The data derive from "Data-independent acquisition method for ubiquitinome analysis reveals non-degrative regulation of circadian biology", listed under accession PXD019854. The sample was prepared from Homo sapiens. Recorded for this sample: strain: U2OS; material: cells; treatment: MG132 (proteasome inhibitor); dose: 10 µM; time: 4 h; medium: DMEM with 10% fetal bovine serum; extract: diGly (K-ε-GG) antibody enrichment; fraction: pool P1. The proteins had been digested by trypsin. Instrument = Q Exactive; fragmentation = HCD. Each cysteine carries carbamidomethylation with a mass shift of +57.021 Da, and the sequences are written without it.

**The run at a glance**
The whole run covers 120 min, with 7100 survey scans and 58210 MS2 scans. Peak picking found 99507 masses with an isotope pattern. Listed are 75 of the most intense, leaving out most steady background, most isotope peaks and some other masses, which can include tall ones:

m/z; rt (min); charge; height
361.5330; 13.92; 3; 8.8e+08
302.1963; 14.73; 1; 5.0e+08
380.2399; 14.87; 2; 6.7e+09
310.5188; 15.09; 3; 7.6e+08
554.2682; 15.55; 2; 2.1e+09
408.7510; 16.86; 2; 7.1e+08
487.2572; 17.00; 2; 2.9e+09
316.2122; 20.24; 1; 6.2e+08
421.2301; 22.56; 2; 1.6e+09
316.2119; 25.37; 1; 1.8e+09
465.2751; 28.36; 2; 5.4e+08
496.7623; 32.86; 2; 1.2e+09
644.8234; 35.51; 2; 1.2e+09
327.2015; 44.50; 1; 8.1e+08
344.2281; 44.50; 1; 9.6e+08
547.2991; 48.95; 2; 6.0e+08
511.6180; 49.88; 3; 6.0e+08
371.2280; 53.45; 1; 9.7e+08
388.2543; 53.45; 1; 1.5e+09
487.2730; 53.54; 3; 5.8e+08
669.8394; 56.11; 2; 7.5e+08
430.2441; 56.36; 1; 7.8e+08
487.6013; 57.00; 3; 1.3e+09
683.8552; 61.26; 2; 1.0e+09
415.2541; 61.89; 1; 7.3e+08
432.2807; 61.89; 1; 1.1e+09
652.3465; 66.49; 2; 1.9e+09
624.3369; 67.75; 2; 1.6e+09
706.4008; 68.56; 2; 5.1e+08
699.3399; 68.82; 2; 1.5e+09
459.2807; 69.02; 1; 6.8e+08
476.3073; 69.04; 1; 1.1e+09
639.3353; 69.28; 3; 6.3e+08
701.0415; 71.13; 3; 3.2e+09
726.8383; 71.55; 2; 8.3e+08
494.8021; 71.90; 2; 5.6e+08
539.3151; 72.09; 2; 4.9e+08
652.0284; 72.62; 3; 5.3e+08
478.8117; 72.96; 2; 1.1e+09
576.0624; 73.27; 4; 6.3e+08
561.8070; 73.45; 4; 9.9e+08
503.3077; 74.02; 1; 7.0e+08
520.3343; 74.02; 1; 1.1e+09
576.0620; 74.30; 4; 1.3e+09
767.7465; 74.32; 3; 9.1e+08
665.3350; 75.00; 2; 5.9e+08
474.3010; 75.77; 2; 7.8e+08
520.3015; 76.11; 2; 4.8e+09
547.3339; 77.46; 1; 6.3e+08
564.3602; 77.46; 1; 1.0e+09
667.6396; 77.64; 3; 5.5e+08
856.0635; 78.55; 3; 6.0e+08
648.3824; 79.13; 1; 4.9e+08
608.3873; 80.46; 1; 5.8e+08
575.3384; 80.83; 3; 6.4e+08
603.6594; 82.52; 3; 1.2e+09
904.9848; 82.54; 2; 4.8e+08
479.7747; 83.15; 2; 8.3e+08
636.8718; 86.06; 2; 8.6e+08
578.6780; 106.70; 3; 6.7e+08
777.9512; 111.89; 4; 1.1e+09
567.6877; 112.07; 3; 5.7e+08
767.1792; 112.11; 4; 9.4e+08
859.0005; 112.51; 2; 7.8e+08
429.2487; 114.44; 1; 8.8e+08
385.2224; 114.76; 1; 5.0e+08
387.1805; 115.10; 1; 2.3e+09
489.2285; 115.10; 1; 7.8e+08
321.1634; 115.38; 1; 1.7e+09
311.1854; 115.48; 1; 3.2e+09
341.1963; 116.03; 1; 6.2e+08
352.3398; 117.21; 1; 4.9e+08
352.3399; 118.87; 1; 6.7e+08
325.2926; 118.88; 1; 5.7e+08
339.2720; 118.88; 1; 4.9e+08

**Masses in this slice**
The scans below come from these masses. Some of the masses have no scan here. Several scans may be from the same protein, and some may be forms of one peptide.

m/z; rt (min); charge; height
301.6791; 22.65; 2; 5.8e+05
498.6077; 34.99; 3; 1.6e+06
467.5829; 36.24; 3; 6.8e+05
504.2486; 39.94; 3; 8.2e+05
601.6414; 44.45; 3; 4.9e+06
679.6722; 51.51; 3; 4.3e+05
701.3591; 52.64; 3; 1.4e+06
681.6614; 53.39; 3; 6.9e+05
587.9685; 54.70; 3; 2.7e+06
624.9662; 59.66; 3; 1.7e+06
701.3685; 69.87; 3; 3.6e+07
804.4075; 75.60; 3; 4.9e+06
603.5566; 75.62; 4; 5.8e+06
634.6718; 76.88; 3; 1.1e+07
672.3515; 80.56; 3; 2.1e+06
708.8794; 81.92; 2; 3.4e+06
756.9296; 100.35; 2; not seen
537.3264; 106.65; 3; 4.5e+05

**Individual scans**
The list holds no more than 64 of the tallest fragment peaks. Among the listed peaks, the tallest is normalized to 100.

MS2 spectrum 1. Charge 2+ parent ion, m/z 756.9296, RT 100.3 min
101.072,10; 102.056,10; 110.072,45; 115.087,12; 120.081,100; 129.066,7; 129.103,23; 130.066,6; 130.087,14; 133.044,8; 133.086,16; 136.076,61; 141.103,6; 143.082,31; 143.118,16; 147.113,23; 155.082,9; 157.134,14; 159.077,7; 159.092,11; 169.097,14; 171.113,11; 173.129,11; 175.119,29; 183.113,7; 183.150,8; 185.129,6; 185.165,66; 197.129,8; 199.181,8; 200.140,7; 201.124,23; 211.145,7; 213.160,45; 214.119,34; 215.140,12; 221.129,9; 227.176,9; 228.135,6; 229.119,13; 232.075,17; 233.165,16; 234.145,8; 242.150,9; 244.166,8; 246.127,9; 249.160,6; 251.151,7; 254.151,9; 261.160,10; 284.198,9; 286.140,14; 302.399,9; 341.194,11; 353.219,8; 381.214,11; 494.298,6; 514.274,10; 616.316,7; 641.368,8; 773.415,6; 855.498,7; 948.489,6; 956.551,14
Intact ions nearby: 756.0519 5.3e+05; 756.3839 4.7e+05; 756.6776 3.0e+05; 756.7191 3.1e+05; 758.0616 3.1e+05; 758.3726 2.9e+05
Best match: LVACITTLFLFSK
Probability correct: 99%
What each peak is:
101.072,10 <unassigned>; 102.056,10 <unassigned>; 110.072,45 <unassigned>; 115.087,12 <unassigned>; 120.081,100 <Imm-F>; 129.066,7 <unassigned>; 129.103,23 <y1-H2O>; 130.066,6 <unassigned>; 130.087,14 <y1-NH3>; 133.044,8 <Imm-C(cam)>; 133.086,16 <unassigned>; 136.076,61 <unassigned>; 141.103,6 <unassigned>; 143.082,31 <unassigned>; 143.118,16 <unassigned>; 147.113,23 <y1>; 155.082,9 <unassigned>; 157.134,14 <unassigned>; 159.077,7 <unassigned>; 159.092,11 <unassigned>; 169.097,14 <unassigned>; 171.113,11 <unassigned>; 173.129,11 <unassigned>; 175.119,29 <unassigned>; 183.113,7 <unassigned>; 183.150,8 <unassigned>; 185.129,6 <unassigned>; 185.165,66 <a2>; 197.129,8 <unassigned>; 199.181,8 <unassigned>; 200.140,7 <unassigned>; 201.124,23 <unassigned>; 211.145,7 <unassigned>; 213.160,45 <b2>; 214.119,34 <unassigned>; 215.140,12 <unassigned>; 221.129,9 <unassigned>; 227.176,9 <unassigned>; 228.135,6 <unassigned>; 229.119,13 <unassigned>; 232.075,17 <unassigned>; 233.165,16 <unassigned>; 234.145,8 <y2>; 242.150,9 <unassigned>; 244.166,8 <unassigned>; 246.127,9 <unassigned>; 249.160,6 <unassigned>; 251.151,7 <unassigned>; 254.151,9 <unassigned>; 261.160,10 <unassigned>; 284.198,9 <b3>; 286.140,14 <unassigned>; 302.399,9 <unassigned>; 341.194,11 <unassigned>; 353.219,8 <unassigned>; 381.214,11 <y3>; 494.298,6 <y4>; 514.274,10 <unassigned>; 616.316,7 <unassigned>; 641.368,8 <y5>; 773.415,6 <unassigned>; 855.498,7 <y7>; 948.489,6 <unassigned>; 956.551,14 <y8>

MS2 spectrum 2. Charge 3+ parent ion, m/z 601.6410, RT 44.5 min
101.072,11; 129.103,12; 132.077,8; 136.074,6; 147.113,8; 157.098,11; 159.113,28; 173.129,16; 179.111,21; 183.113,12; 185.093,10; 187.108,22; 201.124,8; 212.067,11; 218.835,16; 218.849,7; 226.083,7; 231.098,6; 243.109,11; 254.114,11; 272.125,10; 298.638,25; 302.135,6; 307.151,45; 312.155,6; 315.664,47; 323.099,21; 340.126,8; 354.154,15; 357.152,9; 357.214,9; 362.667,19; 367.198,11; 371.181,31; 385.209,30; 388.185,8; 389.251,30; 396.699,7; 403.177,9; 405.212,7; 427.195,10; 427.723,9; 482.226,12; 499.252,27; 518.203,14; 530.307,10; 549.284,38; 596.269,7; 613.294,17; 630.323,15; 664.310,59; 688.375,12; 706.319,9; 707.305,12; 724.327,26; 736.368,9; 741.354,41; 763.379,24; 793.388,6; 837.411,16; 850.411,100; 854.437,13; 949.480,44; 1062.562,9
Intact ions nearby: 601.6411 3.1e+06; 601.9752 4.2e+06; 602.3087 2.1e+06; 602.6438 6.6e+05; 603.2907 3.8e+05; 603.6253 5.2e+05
Best match: PSSLNNQLVSVDCK[GG]K
Probability correct: 99%
What each peak is:
101.072,11 <Imm-Q>; 129.103,12 <y1-H2O>; 132.077,8 <unassigned>; 136.074,6 <unassigned>; 147.113,8 <y1>; 157.098,11 <a2>; 159.113,28 <internal VS-CO>; 173.129,16 <internal SL-CO>; 179.111,21 <unassigned>; 183.113,12 <internal SL-H2O>; 185.093,10 <b2>; 187.108,22 <internal VS>; 201.124,8 <internal SL>; 212.067,11 <unassigned>; 218.835,16 <unassigned>; 218.849,7 <unassigned>; 226.083,7 <unassigned>; 231.098,6 <unassigned>; 243.109,11 <internal NQ>; 254.114,11 <b3-H2O>; 272.125,10 <b3>; 298.638,25 <unassigned>; 302.135,6 <internal SVD>; 307.151,45 <unassigned>; 312.155,6 <unassigned>; 315.664,47 <unassigned>; 323.099,21 <unassigned>; 340.126,8 <unassigned>; 354.154,15 <unassigned>; 357.152,9 <internal NNQ>; 357.214,9 <a4>; 362.667,19 <unassigned>; 367.198,11 <b4-H2O>; 371.181,31 <unassigned>; 385.209,30 <b4>; 388.185,8 <unassigned>; 389.251,30 <y2>; 396.699,7 <unassigned>; 403.177,9 <internal CK[GG]>; 405.212,7 <unassigned>; 427.195,10 <unassigned>; 427.723,9 <unassigned>; 482.226,12 <b5-NH3>; 499.252,27 <b5>; 518.203,14 <internal DCK[GG]>; 530.307,10 <unassigned>; 549.284,38 <y3>; 596.269,7 <b6-NH3>; 613.294,17 <b6>; 630.323,15 <unassigned>; 664.310,59 <y4>; 688.375,12 <unassigned>; 706.319,9 <unassigned>; 707.305,12 <unassigned>; 724.327,26 <b7-NH3>; 736.368,9 <unassigned>; 741.354,41 <b7>; 763.379,24 <y5>; 793.388,6 <unassigned>; 837.411,16 <b8-NH3>; 850.411,100 <y6>; 854.437,13 <b8>; 949.480,44 <y7>; 1062.562,9 <y8>

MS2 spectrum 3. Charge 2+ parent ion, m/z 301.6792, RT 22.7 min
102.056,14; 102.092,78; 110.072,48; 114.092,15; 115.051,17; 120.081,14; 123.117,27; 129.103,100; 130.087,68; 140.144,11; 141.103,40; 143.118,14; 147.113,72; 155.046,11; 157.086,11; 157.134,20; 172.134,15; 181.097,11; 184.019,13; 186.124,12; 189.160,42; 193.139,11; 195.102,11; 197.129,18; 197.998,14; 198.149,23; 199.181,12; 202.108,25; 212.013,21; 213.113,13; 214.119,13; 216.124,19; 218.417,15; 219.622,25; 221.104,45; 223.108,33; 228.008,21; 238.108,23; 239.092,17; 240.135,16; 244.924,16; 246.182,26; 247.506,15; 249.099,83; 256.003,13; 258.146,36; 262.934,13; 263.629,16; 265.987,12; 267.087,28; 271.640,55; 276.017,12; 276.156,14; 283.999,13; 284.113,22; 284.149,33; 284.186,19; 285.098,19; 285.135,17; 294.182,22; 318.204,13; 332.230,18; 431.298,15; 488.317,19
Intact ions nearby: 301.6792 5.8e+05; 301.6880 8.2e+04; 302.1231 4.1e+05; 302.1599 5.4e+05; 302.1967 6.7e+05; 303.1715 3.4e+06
Best match: no reliable match

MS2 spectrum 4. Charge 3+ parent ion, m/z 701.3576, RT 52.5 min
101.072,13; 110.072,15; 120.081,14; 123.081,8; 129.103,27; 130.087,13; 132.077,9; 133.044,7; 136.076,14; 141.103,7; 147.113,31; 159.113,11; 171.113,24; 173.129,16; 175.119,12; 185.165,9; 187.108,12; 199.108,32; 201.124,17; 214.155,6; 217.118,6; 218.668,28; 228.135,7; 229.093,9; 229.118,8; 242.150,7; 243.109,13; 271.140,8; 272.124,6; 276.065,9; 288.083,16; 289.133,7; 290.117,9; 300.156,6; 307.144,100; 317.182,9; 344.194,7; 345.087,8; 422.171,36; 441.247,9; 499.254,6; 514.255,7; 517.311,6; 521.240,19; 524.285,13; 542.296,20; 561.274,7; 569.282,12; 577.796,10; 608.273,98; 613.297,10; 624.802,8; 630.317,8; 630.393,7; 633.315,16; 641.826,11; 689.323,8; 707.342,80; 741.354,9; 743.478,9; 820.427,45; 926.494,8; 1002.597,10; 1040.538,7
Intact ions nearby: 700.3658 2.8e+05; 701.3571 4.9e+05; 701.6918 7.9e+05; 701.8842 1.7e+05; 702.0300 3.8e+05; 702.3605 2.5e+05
Best match: TPTK[GG]PSSLNNQLVSVDCK
Probability correct: 99%
What each peak is:
101.072,13 <Imm-Q>; 110.072,15 <unassigned>; 120.081,14 <unassigned>; 123.081,8 <unassigned>; 129.103,27 <y1-H2O>; 130.087,13 <y1-NH3>; 132.077,9 <unassigned>; 133.044,7 <Imm-C(cam)>; 136.076,14 <unassigned>; 141.103,7 <unassigned>; 147.113,31 <y1>; 159.113,11 <internal VS-CO>; 171.113,24 <a2>; 173.129,16 <internal SL-CO>; 175.119,12 <unassigned>; 185.165,9 <unassigned>; 187.108,12 <internal VS>; 199.108,32 <b2>; 201.124,17 <internal SL>; 214.155,6 <internal QL-CO>; 217.118,6 <unassigned>; 218.668,28 <unassigned>; 228.135,7 <internal LN>; 229.093,9 <internal NN>; 229.118,8 <unassigned>; 242.150,7 <internal QL>; 243.109,13 <internal NQ>; 271.140,8 <unassigned>; 272.124,6 <internal PSS>; 276.065,9 <internal DC>; 288.083,16 <unassigned>; 289.133,7 <y2-H2O>; 290.117,9 <y2-NH3>; 300.156,6 <b3>; 307.144,100 <y2>; 317.182,9 <unassigned>; 344.194,7 <internal TK[GG]>; 345.087,8 <unassigned>; 422.171,36 <y3>; 441.247,9 <internal PTK[GG]>; 499.254,6 <internal PSSLN>; 514.255,7 <unassigned>; 517.311,6 <unassigned>; 521.240,19 <y4>; 524.285,13 <b4-H2O>; 542.296,20 <b4>; 561.274,7 <unassigned>; 569.282,12 <b10-NH3 2+>; 577.796,10 <b10 2+>; 608.273,98 <y5>; 613.297,10 <internal PSSLNN>; 624.802,8 <unassigned>; 630.317,8 <unassigned>; 630.393,7 <unassigned>; 633.315,16 <b11-NH3 2+>; 641.826,11 <b11 2+>; 689.323,8 <unassigned>; 707.342,80 <y6>; 741.354,9 <unassigned>; 743.478,9 <unassigned>; 820.427,45 <y7>; 926.494,8 <b8>; 1002.597,10 <unassigned>; 1040.538,7 <b9>

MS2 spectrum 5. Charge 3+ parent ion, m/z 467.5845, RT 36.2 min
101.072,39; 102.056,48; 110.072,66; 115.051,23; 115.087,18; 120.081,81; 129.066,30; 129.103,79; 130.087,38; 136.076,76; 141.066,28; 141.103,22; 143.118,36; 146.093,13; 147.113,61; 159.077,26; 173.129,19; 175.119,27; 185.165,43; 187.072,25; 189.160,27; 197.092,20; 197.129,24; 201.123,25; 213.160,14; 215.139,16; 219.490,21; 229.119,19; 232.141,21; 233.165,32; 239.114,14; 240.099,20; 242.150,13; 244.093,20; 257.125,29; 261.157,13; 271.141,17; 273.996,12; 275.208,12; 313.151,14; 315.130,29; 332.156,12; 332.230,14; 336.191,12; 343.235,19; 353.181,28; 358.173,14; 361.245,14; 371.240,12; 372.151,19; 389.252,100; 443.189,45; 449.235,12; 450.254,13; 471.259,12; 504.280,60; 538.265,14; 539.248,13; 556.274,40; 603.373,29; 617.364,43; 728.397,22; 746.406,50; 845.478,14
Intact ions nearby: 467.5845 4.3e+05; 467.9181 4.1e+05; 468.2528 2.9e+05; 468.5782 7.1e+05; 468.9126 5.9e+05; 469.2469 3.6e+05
Best match: ADQQLVEIDK[GG]K
Probability correct: 99%
What each peak is:
101.072,39 <Imm-Q>; 102.056,48 <Imm-E>; 110.072,66 <unassigned>; 115.051,23 <unassigned>; 115.087,18 <unassigned>; 120.081,81 <unassigned>; 129.066,30 <unassigned>; 129.103,79 <y1-H2O>; 130.087,38 <y1-NH3>; 136.076,76 <unassigned>; 141.066,28 <unassigned>; 141.103,22 <unassigned>; 143.118,36 <unassigned>; 146.093,13 <unassigned>; 147.113,61 <y1>; 159.077,26 <a2>; 173.129,19 <unassigned>; 175.119,27 <unassigned>; 185.165,43 <unassigned>; 187.072,25 <b2>; 189.160,27 <unassigned>; 197.092,20 <unassigned>; 197.129,24 <unassigned>; 201.123,25 <unassigned>; 213.160,14 <unassigned>; 215.139,16 <unassigned>; 219.490,21 <unassigned>; 229.119,19 <unassigned>; 232.141,21 <unassigned>; 233.165,32 <unassigned>; 239.114,14 <unassigned>; 240.099,20 <unassigned>; 242.150,13 <unassigned>; 244.093,20 <unassigned>; 257.125,29 <unassigned>; 261.157,13 <unassigned>; 271.141,17 <unassigned>; 273.996,12 <unassigned>; 275.208,12 <unassigned>; 313.151,14 <unassigned>; 315.130,29 <b3>; 332.156,12 <unassigned>; 332.230,14 <unassigned>; 336.191,12 <unassigned>; 343.235,19 <unassigned>; 353.181,28 <unassigned>; 358.173,14 <unassigned>; 361.245,14 <unassigned>; 371.240,12 <y2-H2O>; 372.151,19 <internal DQQ>; 389.252,100 <y2>; 443.189,45 <b4>; 449.235,12 <unassigned>; 450.254,13 <unassigned>; 471.259,12 <internal IDK[GG]>; 504.280,60 <y3>; 538.265,14 <b5-H2O>; 539.248,13 <b5-NH3>; 556.274,40 <b5>; 603.373,29 <unassigned>; 617.364,43 <y4>; 728.397,22 <y5-H2O>; 746.406,50 <y5>; 845.478,14 <y6>

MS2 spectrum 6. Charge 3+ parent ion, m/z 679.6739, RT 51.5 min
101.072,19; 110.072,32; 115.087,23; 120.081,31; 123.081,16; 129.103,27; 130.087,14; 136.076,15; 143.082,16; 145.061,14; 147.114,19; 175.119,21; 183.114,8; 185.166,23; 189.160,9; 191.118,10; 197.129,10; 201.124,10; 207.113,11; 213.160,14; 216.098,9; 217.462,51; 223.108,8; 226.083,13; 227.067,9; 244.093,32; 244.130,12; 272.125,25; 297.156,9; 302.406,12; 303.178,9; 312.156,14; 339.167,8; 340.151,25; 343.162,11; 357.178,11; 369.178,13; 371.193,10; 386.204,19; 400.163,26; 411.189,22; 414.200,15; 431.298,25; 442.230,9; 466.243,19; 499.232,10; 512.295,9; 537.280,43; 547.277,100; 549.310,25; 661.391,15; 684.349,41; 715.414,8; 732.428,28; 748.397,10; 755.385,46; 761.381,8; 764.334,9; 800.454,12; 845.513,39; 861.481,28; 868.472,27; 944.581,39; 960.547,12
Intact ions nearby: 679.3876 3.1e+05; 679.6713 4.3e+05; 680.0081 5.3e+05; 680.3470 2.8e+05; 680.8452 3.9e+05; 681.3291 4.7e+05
Best match: none found

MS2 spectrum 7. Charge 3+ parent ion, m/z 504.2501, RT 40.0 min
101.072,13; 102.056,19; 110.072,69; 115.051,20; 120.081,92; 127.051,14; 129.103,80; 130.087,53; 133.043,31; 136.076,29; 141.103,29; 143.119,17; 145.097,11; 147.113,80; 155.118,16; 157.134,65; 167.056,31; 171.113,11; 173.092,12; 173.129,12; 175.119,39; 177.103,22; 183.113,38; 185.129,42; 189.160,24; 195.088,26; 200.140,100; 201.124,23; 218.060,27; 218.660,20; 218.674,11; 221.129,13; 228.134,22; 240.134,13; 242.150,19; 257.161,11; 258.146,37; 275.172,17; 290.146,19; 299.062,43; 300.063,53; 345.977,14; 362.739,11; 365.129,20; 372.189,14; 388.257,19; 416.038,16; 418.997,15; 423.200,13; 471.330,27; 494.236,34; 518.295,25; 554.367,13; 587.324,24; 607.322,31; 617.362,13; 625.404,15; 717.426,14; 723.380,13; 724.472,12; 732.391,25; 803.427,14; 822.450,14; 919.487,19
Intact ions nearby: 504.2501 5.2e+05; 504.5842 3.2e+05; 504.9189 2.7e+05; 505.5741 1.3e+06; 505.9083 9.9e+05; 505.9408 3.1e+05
Best match: NLCGFSDSK[GG]IQK
Probability correct: 99%
What each peak is:
101.072,13 <Imm-Q>; 102.056,19 <unassigned>; 110.072,69 <unassigned>; 115.051,20 <unassigned>; 120.081,92 <Imm-F>; 127.051,14 <unassigned>; 129.103,80 <y1-H2O>; 130.087,53 <y1-NH3>; 133.043,31 <Imm-C(cam)>; 136.076,29 <unassigned>; 141.103,29 <unassigned>; 143.119,17 <unassigned>; 145.097,11 <unassigned>; 147.113,80 <y1>; 155.118,16 <unassigned>; 157.134,65 <unassigned>; 167.056,31 <unassigned>; 171.113,11 <unassigned>; 173.092,12 <unassigned>; 173.129,12 <unassigned>; 175.119,39 <unassigned>; 177.103,22 <unassigned>; 183.113,38 <unassigned>; 185.129,42 <unassigned>; 189.160,24 <unassigned>; 195.088,26 <unassigned>; 200.140,100 <a2>; 201.124,23 <unassigned>; 218.060,27 <unassigned>; 218.660,20 <unassigned>; 218.674,11 <unassigned>; 221.129,13 <unassigned>; 228.134,22 <b2>; 240.134,13 <unassigned>; 242.150,19 <unassigned>; 257.161,11 <y2-H2O>; 258.146,37 <y2-NH3>; 275.172,17 <y2>; 290.146,19 <unassigned>; 299.062,43 <unassigned>; 300.063,53 <unassigned>; 345.977,14 <unassigned>; 362.739,11 <unassigned>; 365.129,20 <internal CGF>; 372.189,14 <unassigned>; 388.257,19 <y3>; 416.038,16 <unassigned>; 418.997,15 <unassigned>; 423.200,13 <unassigned>; 471.330,27 <unassigned>; 494.236,34 <unassigned>; 518.295,25 <unassigned>; 554.367,13 <unassigned>; 587.324,24 <unassigned>; 607.322,31 <unassigned>; 617.362,13 <unassigned>; 625.404,15 <unassigned>; 717.426,14 <y5>; 723.380,13 <unassigned>; 724.472,12 <unassigned>; 732.391,25 <unassigned>; 803.427,14 <unassigned>; 822.450,14 <unassigned>; 919.487,19 <y7>

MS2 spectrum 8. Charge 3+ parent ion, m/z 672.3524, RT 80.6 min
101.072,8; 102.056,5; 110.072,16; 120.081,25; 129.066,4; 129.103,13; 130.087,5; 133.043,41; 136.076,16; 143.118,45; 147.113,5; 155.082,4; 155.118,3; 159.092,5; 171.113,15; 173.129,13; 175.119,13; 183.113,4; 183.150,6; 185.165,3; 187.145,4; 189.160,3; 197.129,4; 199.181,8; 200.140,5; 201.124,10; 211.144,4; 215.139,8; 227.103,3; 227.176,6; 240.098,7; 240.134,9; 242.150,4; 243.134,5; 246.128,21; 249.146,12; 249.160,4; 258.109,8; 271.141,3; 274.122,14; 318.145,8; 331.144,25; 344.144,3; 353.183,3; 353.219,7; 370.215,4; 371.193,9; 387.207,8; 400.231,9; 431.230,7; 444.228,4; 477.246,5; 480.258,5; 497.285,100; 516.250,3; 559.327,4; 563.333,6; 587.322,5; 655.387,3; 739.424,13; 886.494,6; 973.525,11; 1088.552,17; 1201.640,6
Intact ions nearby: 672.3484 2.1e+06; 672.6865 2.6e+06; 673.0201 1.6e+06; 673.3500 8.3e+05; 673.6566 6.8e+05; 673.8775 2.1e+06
Best match: GLCLLEQIDSFK[GG]PPQR
Probability correct: 99%
What each peak is:
101.072,8 <Imm-Q>; 102.056,5 <Imm-E>; 110.072,16 <unassigned>; 120.081,25 <Imm-F>; 129.066,4 <unassigned>; 129.103,13 <unassigned>; 130.087,5 <unassigned>; 133.043,41 <Imm-C(cam)>; 136.076,16 <unassigned>; 143.118,45 <a2>; 147.113,5 <unassigned>; 155.082,4 <unassigned>; 155.118,3 <unassigned>; 159.092,5 <unassigned>; 171.113,15 <b2>; 173.129,13 <unassigned>; 175.119,13 <y1>; 183.113,4 <unassigned>; 183.150,6 <unassigned>; 185.165,3 <unassigned>; 187.145,4 <unassigned>; 189.160,3 <unassigned>; 197.129,4 <unassigned>; 199.181,8 <internal LL-CO>; 200.140,5 <unassigned>; 201.124,10 <unassigned>; 211.144,4 <unassigned>; 215.139,8 <internal LE-CO>; 227.103,3 <unassigned>; 227.176,6 <internal LL>; 240.098,7 <internal EQ-H2O>; 240.134,9 <unassigned>; 242.150,4 <internal QI>; 243.134,5 <internal LE>; 246.128,21 <internal LC-CO>; 249.146,12 <y4 2+>; 249.160,4 <unassigned>; 258.109,8 <internal EQ>; 271.141,3 <unassigned>; 274.122,14 <internal LC>; 318.145,8 <unassigned>; 331.144,25 <b3>; 344.144,3 <unassigned>; 353.183,3 <internal LEQ-H2O>; 353.219,7 <unassigned>; 370.215,4 <y5 2+>; 371.193,9 <internal LEQ>; 387.207,8 <internal LCL>; 400.231,9 <y3>; 431.230,7 <unassigned>; 444.228,4 <b4>; 477.246,5 <internal SFK[GG]>; 480.258,5 <y4-NH3>; 497.285,100 <y4>; 516.250,3 <internal CLLE>; 559.327,4 <unassigned>; 563.333,6 <unassigned>; 587.322,5 <unassigned>; 655.387,3 <unassigned>; 739.424,13 <y5>; 886.494,6 <y6>; 973.525,11 <y7>; 1088.552,17 <y8>; 1201.640,6 <y9>

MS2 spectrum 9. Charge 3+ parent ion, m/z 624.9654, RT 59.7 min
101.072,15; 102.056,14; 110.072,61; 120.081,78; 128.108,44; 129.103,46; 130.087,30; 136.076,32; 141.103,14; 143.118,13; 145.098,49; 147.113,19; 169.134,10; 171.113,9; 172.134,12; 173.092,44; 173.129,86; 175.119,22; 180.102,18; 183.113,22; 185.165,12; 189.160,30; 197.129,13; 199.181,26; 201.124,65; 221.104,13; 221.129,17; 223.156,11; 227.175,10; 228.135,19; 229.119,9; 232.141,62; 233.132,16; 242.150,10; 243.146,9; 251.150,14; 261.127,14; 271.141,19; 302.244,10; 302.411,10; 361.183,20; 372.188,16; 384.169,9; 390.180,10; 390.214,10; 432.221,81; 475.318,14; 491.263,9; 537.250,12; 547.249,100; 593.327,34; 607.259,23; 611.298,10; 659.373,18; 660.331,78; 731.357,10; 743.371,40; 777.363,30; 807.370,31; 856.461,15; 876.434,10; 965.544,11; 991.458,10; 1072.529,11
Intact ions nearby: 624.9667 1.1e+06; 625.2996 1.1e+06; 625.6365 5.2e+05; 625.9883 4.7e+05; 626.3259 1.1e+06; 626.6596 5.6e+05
Best match: VTFK[GG]M[Oxidation]SEIM[Oxidation]IDAEGR
Probability correct: 99%
What each peak is:
101.072,15 <unassigned>; 102.056,14 <Imm-E>; 110.072,61 <unassigned>; 120.081,78 <Imm-F>; 128.108,44 <unassigned>; 129.103,46 <unassigned>; 130.087,30 <unassigned>; 136.076,32 <unassigned>; 141.103,14 <unassigned>; 143.118,13 <unassigned>; 145.098,49 <unassigned>; 147.113,19 <unassigned>; 169.134,10 <unassigned>; 171.113,9 <unassigned>; 172.134,12 <unassigned>; 173.092,44 <unassigned>; 173.129,86 <a2>; 175.119,22 <y1>; 180.102,18 <unassigned>; 183.113,22 <b2-H2O>; 185.165,12 <unassigned>; 189.160,30 <unassigned>; 197.129,13 <unassigned>; 199.181,26 <unassigned>; 201.124,65 <b2>; 221.104,13 <unassigned>; 221.129,17 <unassigned>; 223.156,11 <unassigned>; 227.175,10 <unassigned>; 228.135,19 <unassigned>; 229.119,9 <unassigned>; 232.141,62 <y2>; 233.132,16 <unassigned>; 242.150,10 <unassigned>; 243.146,9 <unassigned>; 251.150,14 <unassigned>; 261.127,14 <unassigned>; 271.141,19 <unassigned>; 302.244,10 <unassigned>; 302.411,10 <unassigned>; 361.183,20 <y3>; 372.188,16 <unassigned>; 384.169,9 <unassigned>; 390.180,10 <unassigned>; 390.214,10 <unassigned>; 432.221,81 <y4>; 475.318,14 <unassigned>; 491.263,9 <internal TFK[GG]>; 537.250,12 <internal FK[GG]M[Oxidation]>; 547.249,100 <y5>; 593.327,34 <unassigned>; 607.259,23 <unassigned>; 611.298,10 <unassigned>; 659.373,18 <unassigned>; 660.331,78 <y6>; 731.357,10 <unassigned>; 743.371,40 <y7-CH4SO>; 777.363,30 <unassigned>; 807.370,31 <y7>; 856.461,15 <unassigned>; 876.434,10 <unassigned>; 965.544,11 <unassigned>; 991.458,10 <unassigned>; 1072.529,11 <y10-CH4SO>

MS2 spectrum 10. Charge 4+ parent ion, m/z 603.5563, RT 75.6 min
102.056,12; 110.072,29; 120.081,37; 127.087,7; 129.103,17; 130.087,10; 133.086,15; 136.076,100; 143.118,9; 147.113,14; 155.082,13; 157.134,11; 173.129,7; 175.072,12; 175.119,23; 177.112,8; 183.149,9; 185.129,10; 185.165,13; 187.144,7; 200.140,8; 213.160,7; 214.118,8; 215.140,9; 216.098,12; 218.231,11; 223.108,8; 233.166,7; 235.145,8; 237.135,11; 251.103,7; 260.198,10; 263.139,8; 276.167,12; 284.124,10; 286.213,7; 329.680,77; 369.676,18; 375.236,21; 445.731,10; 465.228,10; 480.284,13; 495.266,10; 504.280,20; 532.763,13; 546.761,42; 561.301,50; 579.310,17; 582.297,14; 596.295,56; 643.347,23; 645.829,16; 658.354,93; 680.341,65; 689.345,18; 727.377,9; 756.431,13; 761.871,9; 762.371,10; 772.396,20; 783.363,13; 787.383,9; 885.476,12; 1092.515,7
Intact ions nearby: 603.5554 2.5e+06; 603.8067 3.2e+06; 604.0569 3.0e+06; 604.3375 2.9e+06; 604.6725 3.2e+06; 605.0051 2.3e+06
Best match: DSPLEHHLYVVSYVNPGEVTR
Probability correct: 99%
What each peak is:
102.056,12 <Imm-E>; 110.072,29 <Imm-H>; 120.081,37 <unassigned>; 127.087,7 <internal PG-CO>; 129.103,17 <unassigned>; 130.087,10 <unassigned>; 133.086,15 <unassigned>; 136.076,100 <Imm-Y>; 143.118,9 <unassigned>; 147.113,14 <unassigned>; 155.082,13 <internal PG>; 157.134,11 <unassigned>; 173.129,7 <unassigned>; 175.072,12 <a2>; 175.119,23 <y1>; 177.112,8 <unassigned>; 183.149,9 <unassigned>; 185.129,10 <unassigned>; 185.165,13 <unassigned>; 187.144,7 <unassigned>; 200.140,8 <unassigned>; 213.160,7 <unassigned>; 214.118,8 <internal VN>; 215.140,9 <unassigned>; 216.098,12 <unassigned>; 218.231,11 <unassigned>; 223.108,8 <internal SY-CO>; 233.166,7 <unassigned>; 235.145,8 <internal YV-CO>; 237.135,11 <unassigned>; 251.103,7 <internal SY>; 260.198,10 <unassigned>; 263.139,8 <internal YV>; 276.167,12 <y2>; 284.124,10 <internal PGE>; 286.213,7 <unassigned>; 329.680,77 <y6 2+>; 369.676,18 <unassigned>; 375.236,21 <y3>; 445.731,10 <unassigned>; 465.228,10 <b8 2+>; 480.284,13 <unassigned>; 495.266,10 <unassigned>; 504.280,20 <y4>; 532.763,13 <unassigned>; 546.761,42 <b9 2+>; 561.301,50 <y5>; 579.310,17 <unassigned>; 582.297,14 <unassigned>; 596.295,56 <b10 2+>; 643.347,23 <unassigned>; 645.829,16 <b11 2+>; 658.354,93 <y6>; 680.341,65 <b12-H2O 2+>; 689.345,18 <b12 2+>; 727.377,9 <unassigned>; 756.431,13 <unassigned>; 761.871,9 <b13-H2O 2+>; 762.371,10 <b13-H2O 2+ isotope>; 772.396,20 <y7>; 783.363,13 <unassigned>; 787.383,9 <unassigned>; 885.476,12 <unassigned>; 1092.515,7 <b9>

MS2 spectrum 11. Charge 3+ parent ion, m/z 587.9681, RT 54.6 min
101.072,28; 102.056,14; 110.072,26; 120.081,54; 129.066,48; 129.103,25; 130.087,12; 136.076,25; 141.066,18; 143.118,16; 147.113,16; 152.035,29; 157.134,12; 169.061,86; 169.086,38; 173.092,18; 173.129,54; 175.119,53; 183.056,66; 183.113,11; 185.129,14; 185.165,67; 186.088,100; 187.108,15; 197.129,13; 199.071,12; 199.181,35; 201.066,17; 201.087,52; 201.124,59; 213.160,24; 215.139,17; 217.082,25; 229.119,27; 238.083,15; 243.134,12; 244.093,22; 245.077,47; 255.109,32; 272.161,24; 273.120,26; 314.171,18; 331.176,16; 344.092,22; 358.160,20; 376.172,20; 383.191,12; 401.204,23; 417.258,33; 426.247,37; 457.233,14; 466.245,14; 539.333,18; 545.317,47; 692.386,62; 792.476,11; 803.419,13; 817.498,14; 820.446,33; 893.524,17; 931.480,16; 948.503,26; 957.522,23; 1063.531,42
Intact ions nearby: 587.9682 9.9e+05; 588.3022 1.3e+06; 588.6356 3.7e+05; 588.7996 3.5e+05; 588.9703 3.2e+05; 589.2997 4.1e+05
Best match: GQSLAEIDQQFQK[GG]R
Probability correct: 99%
What each peak is:
101.072,28 <Imm-Q>; 102.056,14 <Imm-E>; 110.072,26 <unassigned>; 120.081,54 <Imm-F>; 129.066,48 <unassigned>; 129.103,25 <unassigned>; 130.087,12 <unassigned>; 136.076,25 <unassigned>; 141.066,18 <unassigned>; 143.118,16 <unassigned>; 147.113,16 <unassigned>; 152.035,29 <unassigned>; 157.134,12 <unassigned>; 169.061,86 <b2-NH3>; 169.086,38 <unassigned>; 173.092,18 <unassigned>; 173.129,54 <unassigned>; 175.119,53 <y1>; 183.056,66 <unassigned>; 183.113,11 <unassigned>; 185.129,14 <unassigned>; 185.165,67 <unassigned>; 186.088,100 <b2>; 187.108,15 <unassigned>; 197.129,13 <unassigned>; 199.071,12 <unassigned>; 199.181,35 <unassigned>; 201.066,17 <unassigned>; 201.087,52 <unassigned>; 201.124,59 <unassigned>; 213.160,24 <unassigned>; 215.139,17 <unassigned>; 217.082,25 <unassigned>; 229.119,27 <unassigned>; 238.083,15 <unassigned>; 243.134,12 <unassigned>; 244.093,22 <unassigned>; 245.077,47 <unassigned>; 255.109,32 <b3-H2O>; 272.161,24 <internal SLA>; 273.120,26 <b3>; 314.171,18 <internal LAE>; 331.176,16 <unassigned>; 344.092,22 <unassigned>; 358.160,20 <internal EID>; 376.172,20 <unassigned>; 383.191,12 <unassigned>; 401.204,23 <internal SLAE>; 417.258,33 <y2>; 426.247,37 <unassigned>; 457.233,14 <unassigned>; 466.245,14 <y6-NH3 2+>; 539.333,18 <unassigned>; 545.317,47 <y3>; 692.386,62 <y4>; 792.476,11 <unassigned>; 803.419,13 <y5-NH3>; 817.498,14 <unassigned>; 820.446,33 <y5>; 893.524,17 <unassigned>; 931.480,16 <y6-NH3>; 948.503,26 <y6>; 957.522,23 <unassigned>; 1063.531,42 <y7>

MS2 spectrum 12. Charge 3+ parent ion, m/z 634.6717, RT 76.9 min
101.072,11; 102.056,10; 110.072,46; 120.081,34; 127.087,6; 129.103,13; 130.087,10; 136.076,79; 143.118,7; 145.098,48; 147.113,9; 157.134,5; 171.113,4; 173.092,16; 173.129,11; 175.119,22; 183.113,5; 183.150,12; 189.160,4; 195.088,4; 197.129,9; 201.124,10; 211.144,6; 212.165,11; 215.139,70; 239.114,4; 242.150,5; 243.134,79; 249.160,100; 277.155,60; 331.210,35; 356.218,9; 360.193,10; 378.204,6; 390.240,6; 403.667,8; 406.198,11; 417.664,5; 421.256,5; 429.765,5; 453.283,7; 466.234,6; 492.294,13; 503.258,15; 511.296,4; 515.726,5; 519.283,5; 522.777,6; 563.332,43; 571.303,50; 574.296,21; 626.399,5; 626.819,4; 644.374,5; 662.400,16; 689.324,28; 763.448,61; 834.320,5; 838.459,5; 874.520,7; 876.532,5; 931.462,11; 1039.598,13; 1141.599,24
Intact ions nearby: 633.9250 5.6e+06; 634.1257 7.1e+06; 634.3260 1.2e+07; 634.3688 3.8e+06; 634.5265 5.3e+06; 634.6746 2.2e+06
Best match: LEIYLEPLK[GG]DAGDGVR
Probability correct: 99%
What each peak is:
101.072,11 <unassigned>; 102.056,10 <Imm-E>; 110.072,46 <unassigned>; 120.081,34 <unassigned>; 127.087,6 <unassigned>; 129.103,13 <unassigned>; 130.087,10 <unassigned>; 136.076,79 <Imm-Y>; 143.118,7 <unassigned>; 145.098,48 <unassigned>; 147.113,9 <unassigned>; 157.134,5 <unassigned>; 171.113,4 <unassigned>; 173.092,16 <unassigned>; 173.129,11 <unassigned>; 175.119,22 <y1>; 183.113,5 <unassigned>; 183.150,12 <unassigned>; 189.160,4 <unassigned>; 195.088,4 <unassigned>; 197.129,9 <unassigned>; 201.124,10 <unassigned>; 211.144,6 <unassigned>; 212.165,11 <unassigned>; 215.139,70 <a2>; 239.114,4 <unassigned>; 242.150,5 <unassigned>; 243.134,79 <b2>; 249.160,100 <unassigned>; 277.155,60 <unassigned>; 331.210,35 <y3>; 356.218,9 <b3>; 360.193,10 <unassigned>; 378.204,6 <unassigned>; 390.240,6 <internal IYL>; 403.667,8 <unassigned>; 406.198,11 <internal EIY>; 417.664,5 <unassigned>; 421.256,5 <unassigned>; 429.765,5 <unassigned>; 453.283,7 <internal PLK[GG]>; 466.234,6 <y8 2+>; 492.294,13 <unassigned>; 503.258,15 <y5>; 511.296,4 <unassigned>; 515.726,5 <unassigned>; 519.283,5 <b4>; 522.777,6 <y9 2+>; 563.332,43 <unassigned>; 571.303,50 <y10 2+>; 574.296,21 <y6>; 626.399,5 <unassigned>; 626.819,4 <y11-H2O 2+>; 644.374,5 <unassigned>; 662.400,16 <unassigned>; 689.324,28 <y7>; 763.448,61 <unassigned>; 834.320,5 <unassigned>; 838.459,5 <unassigned>; 874.520,7 <unassigned>; 876.532,5 <unassigned>; 931.462,11 <y8>; 1039.598,13 <unassigned>; 1141.599,24 <y10>

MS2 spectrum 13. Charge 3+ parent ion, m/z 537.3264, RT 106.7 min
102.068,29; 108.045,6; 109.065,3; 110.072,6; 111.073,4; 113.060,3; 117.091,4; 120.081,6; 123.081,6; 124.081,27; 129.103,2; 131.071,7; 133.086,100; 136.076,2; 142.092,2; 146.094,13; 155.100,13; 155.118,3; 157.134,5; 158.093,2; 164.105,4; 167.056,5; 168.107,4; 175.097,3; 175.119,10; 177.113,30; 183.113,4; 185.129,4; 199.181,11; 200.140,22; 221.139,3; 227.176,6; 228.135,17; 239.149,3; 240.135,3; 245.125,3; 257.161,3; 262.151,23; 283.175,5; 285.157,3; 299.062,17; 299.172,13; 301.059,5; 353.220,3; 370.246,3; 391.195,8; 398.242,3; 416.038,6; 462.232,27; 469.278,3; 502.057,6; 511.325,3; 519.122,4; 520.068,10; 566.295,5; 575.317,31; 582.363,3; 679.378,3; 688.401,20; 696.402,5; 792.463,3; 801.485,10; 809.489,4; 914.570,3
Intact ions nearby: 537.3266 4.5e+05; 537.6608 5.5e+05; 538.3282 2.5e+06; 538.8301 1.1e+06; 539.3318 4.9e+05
Best match: NLALGGGLLLLLAESR
Probability correct: 99%
What each peak is:
102.068,29 <unassigned>; 108.045,6 <unassigned>; 109.065,3 <unassigned>; 110.072,6 <unassigned>; 111.073,4 <unassigned>; 113.060,3 <unassigned>; 117.091,4 <unassigned>; 120.081,6 <unassigned>; 123.081,6 <unassigned>; 124.081,27 <unassigned>; 129.103,2 <unassigned>; 131.071,7 <unassigned>; 133.086,100 <unassigned>; 136.076,2 <unassigned>; 142.092,2 <unassigned>; 146.094,13 <unassigned>; 155.100,13 <unassigned>; 155.118,3 <unassigned>; 157.134,5 <unassigned>; 158.093,2 <y1-NH3>; 164.105,4 <unassigned>; 167.056,5 <unassigned>; 168.107,4 <unassigned>; 175.097,3 <unassigned>; 175.119,10 <y1>; 177.113,30 <unassigned>; 183.113,4 <unassigned>; 185.129,4 <unassigned>; 199.181,11 <unassigned>; 200.140,22 <a2>; 221.139,3 <unassigned>; 227.176,6 <unassigned>; 228.135,17 <b2>; 239.149,3 <unassigned>; 240.135,3 <unassigned>; 245.125,3 <y2-NH3>; 257.161,3 <unassigned>; 262.151,23 <y2>; 283.175,5 <unassigned>; 285.157,3 <internal LGGG>; 299.062,17 <unassigned>; 299.172,13 <b3>; 301.059,5 <unassigned>; 353.220,3 <unassigned>; 370.246,3 <unassigned>; 391.195,8 <y3>; 398.242,3 <unassigned>; 416.038,6 <unassigned>; 462.232,27 <y4>; 469.278,3 <b5>; 502.057,6 <unassigned>; 511.325,3 <unassigned>; 519.122,4 <unassigned>; 520.068,10 <unassigned>; 566.295,5 <b7-NH3>; 575.317,31 <y5>; 582.363,3 <unassigned>; 679.378,3 <b8-NH3>; 688.401,20 <y6>; 696.402,5 <b8>; 792.463,3 <b9-NH3>; 801.485,10 <y7>; 809.489,4 <b9>; 914.570,3 <y8>

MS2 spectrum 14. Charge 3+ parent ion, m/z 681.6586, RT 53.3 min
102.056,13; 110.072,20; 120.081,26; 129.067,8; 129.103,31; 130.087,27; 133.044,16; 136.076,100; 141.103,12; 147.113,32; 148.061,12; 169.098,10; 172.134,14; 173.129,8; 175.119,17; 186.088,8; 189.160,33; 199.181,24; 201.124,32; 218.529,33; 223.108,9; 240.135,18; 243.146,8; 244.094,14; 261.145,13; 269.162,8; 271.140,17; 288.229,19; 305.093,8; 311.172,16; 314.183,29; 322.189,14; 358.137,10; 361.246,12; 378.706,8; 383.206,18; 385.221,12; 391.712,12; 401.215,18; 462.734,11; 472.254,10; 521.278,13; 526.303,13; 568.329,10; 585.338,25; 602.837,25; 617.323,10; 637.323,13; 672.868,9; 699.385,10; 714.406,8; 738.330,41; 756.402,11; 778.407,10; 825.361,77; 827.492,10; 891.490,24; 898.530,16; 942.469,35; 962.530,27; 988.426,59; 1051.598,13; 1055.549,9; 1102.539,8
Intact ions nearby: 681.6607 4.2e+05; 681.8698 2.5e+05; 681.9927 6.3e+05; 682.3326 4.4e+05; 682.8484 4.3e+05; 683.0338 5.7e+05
Best match: AK[GG]ASLNGADIYSGCCTLK
Probability correct: 99%
What each peak is:
102.056,13 <unassigned>; 110.072,20 <unassigned>; 120.081,26 <unassigned>; 129.067,8 <internal GA>; 129.103,31 <y1-H2O>; 130.087,27 <y1-NH3>; 133.044,16 <Imm-C(cam)>; 136.076,100 <Imm-Y>; 141.103,12 <unassigned>; 147.113,32 <y1>; 148.061,12 <unassigned>; 169.098,10 <unassigned>; 172.134,14 <unassigned>; 173.129,8 <internal SL-CO>; 175.119,17 <unassigned>; 186.088,8 <unassigned>; 189.160,33 <unassigned>; 199.181,24 <unassigned>; 201.124,32 <internal SL>; 218.529,33 <unassigned>; 223.108,9 <unassigned>; 240.135,18 <unassigned>; 243.146,8 <unassigned>; 244.094,14 <internal GAD>; 261.145,13 <y4 2+>; 269.162,8 <unassigned>; 271.140,17 <unassigned>; 288.229,19 <unassigned>; 305.093,8 <internal SGC>; 311.172,16 <unassigned>; 314.183,29 <b2>; 322.189,14 <unassigned>; 358.137,10 <internal NGAD>; 361.246,12 <y3>; 378.706,8 <b7 2+>; 383.206,18 <internal K[GG]AS-H2O>; 385.221,12 <b3>; 391.712,12 <unassigned>; 401.215,18 <internal K[GG]AS>; 462.734,11 <b9-H2O 2+>; 472.254,10 <b4>; 521.278,13 <y4>; 526.303,13 <unassigned>; 568.329,10 <unassigned>; 585.338,25 <b5>; 602.837,25 <unassigned>; 617.323,10 <unassigned>; 637.323,13 <unassigned>; 672.868,9 <unassigned>; 699.385,10 <b6>; 714.406,8 <unassigned>; 738.330,41 <y6>; 756.402,11 <b7>; 778.407,10 <unassigned>; 825.361,77 <y7>; 827.492,10 <unassigned>; 891.490,24 <unassigned>; 898.530,16 <unassigned>; 942.469,35 <b9>; 962.530,27 <unassigned>; 988.426,59 <y8>; 1051.598,13 <unassigned>; 1055.549,9 <b10>; 1102.539,8 <unassigned>

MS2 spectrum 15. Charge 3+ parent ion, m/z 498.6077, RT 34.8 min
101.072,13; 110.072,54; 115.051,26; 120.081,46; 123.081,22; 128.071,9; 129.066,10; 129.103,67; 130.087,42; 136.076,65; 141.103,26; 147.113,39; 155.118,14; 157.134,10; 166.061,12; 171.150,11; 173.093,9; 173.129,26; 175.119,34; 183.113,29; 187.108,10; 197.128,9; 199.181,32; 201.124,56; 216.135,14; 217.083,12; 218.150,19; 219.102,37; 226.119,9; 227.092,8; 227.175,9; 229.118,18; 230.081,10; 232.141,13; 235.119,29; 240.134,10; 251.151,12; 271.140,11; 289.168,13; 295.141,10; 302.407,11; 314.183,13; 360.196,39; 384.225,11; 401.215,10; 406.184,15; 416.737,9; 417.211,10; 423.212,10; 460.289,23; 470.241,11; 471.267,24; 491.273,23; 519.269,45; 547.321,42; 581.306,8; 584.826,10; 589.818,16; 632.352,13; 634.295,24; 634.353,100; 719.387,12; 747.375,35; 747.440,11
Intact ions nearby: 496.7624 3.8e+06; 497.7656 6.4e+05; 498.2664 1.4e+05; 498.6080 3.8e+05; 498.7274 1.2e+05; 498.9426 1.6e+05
Best match: LDPHGGGLLSSK[GG]AK
Probability correct: 99%
What each peak is:
101.072,13 <unassigned>; 110.072,54 <Imm-H>; 115.051,26 <unassigned>; 120.081,46 <unassigned>; 123.081,22 <unassigned>; 128.071,9 <unassigned>; 129.066,10 <unassigned>; 129.103,67 <y1-H2O>; 130.087,42 <y1-NH3>; 136.076,65 <unassigned>; 141.103,26 <unassigned>; 147.113,39 <y1>; 155.118,14 <unassigned>; 157.134,10 <unassigned>; 166.061,12 <unassigned>; 171.150,11 <unassigned>; 173.093,9 <unassigned>; 173.129,26 <unassigned>; 175.119,34 <unassigned>; 183.113,29 <unassigned>; 187.108,10 <unassigned>; 197.128,9 <unassigned>; 199.181,32 <unassigned>; 201.124,56 <a2>; 216.135,14 <unassigned>; 217.083,12 <unassigned>; 218.150,19 <y2>; 219.102,37 <unassigned>; 226.119,9 <unassigned>; 227.092,8 <unassigned>; 227.175,9 <unassigned>; 229.118,18 <b2>; 230.081,10 <unassigned>; 232.141,13 <unassigned>; 235.119,29 <unassigned>; 240.134,10 <unassigned>; 251.151,12 <unassigned>; 271.140,11 <unassigned>; 289.168,13 <unassigned>; 295.141,10 <unassigned>; 302.407,11 <unassigned>; 314.183,13 <unassigned>; 360.196,39 <unassigned>; 384.225,11 <unassigned>; 401.215,10 <internal SK[GG]A>; 406.184,15 <internal PHGGG>; 416.737,9 <unassigned>; 417.211,10 <internal SSK[GG]>; 423.212,10 <unassigned>; 460.289,23 <y3>; 470.241,11 <unassigned>; 471.267,24 <unassigned>; 491.273,23 <unassigned>; 519.269,45 <internal PHGGGL>; 547.321,42 <y4>; 581.306,8 <unassigned>; 584.826,10 <y11 2+>; 589.818,16 <unassigned>; 632.352,13 <unassigned>; 634.295,24 <b7>; 634.353,100 <y5>; 719.387,12 <a8>; 747.375,35 <b8>; 747.440,11 <y6>

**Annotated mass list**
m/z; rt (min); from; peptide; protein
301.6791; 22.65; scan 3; unassigned; -
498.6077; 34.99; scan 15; LDPHGGGLLSSK[GG]AK; NIPBL
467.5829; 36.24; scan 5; ADQQLVEIDK[GG]K; NIPBL
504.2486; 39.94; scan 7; NLCGFSDSK[GG]IQK; NIPBL
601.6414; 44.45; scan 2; PSSLNNQLVSVDCK[GG]K; CRIM1
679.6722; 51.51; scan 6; unassigned; -
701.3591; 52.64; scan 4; TPTK[GG]PSSLNNQLVSVDCK; CRIM1
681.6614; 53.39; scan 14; AK[GG]ASLNGADIYSGCCTLK; HNRNPL
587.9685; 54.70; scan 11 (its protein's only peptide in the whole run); GQSLAEIDQQFQK[GG]R; SLC2A10 (rests on one peptide)
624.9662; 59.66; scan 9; VTFK[GG]M[Oxidation]SEIM[Oxidation]IDAEGR; DPP8
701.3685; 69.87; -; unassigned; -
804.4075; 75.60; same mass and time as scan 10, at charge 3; DSPLEHHLYVVSYVNPGEVTR; DPP8
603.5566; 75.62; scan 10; DSPLEHHLYVVSYVNPGEVTR; DPP8
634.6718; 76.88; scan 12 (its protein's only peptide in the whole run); LEIYLEPLK[GG]DAGDGVR; ZFYVE27 (rests on one peptide)
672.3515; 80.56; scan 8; GLCLLEQIDSFK[GG]PPQR; HBS1L
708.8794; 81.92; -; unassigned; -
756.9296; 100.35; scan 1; LVACITTLFLFSK; NIPBL
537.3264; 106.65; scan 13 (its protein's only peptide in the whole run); NLALGGGLLLLLAESR; SURF4 (rests on one peptide)

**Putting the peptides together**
- Scans 1, 5, 7 and 15: 4 peptides of Nipped-B-like protein (NIPBL, Q6KC79). These scans cover residues 1358-1371, 2002-2014, 2338-2348 and 2555-2566 of its 2804 residues.
- Scans 2 and 4: 2 peptides of Cysteine-rich motor neuron 1 protein (CRIM1, Q9NZV1). These scans cover residues 975-993 of its 1036 residues.
- Scans 9 and 10: 2 peptides of Dipeptidyl peptidase 8 (DPP8, Q6V1X1). These scans cover residues 341-355 and 545-565 of its 898 residues.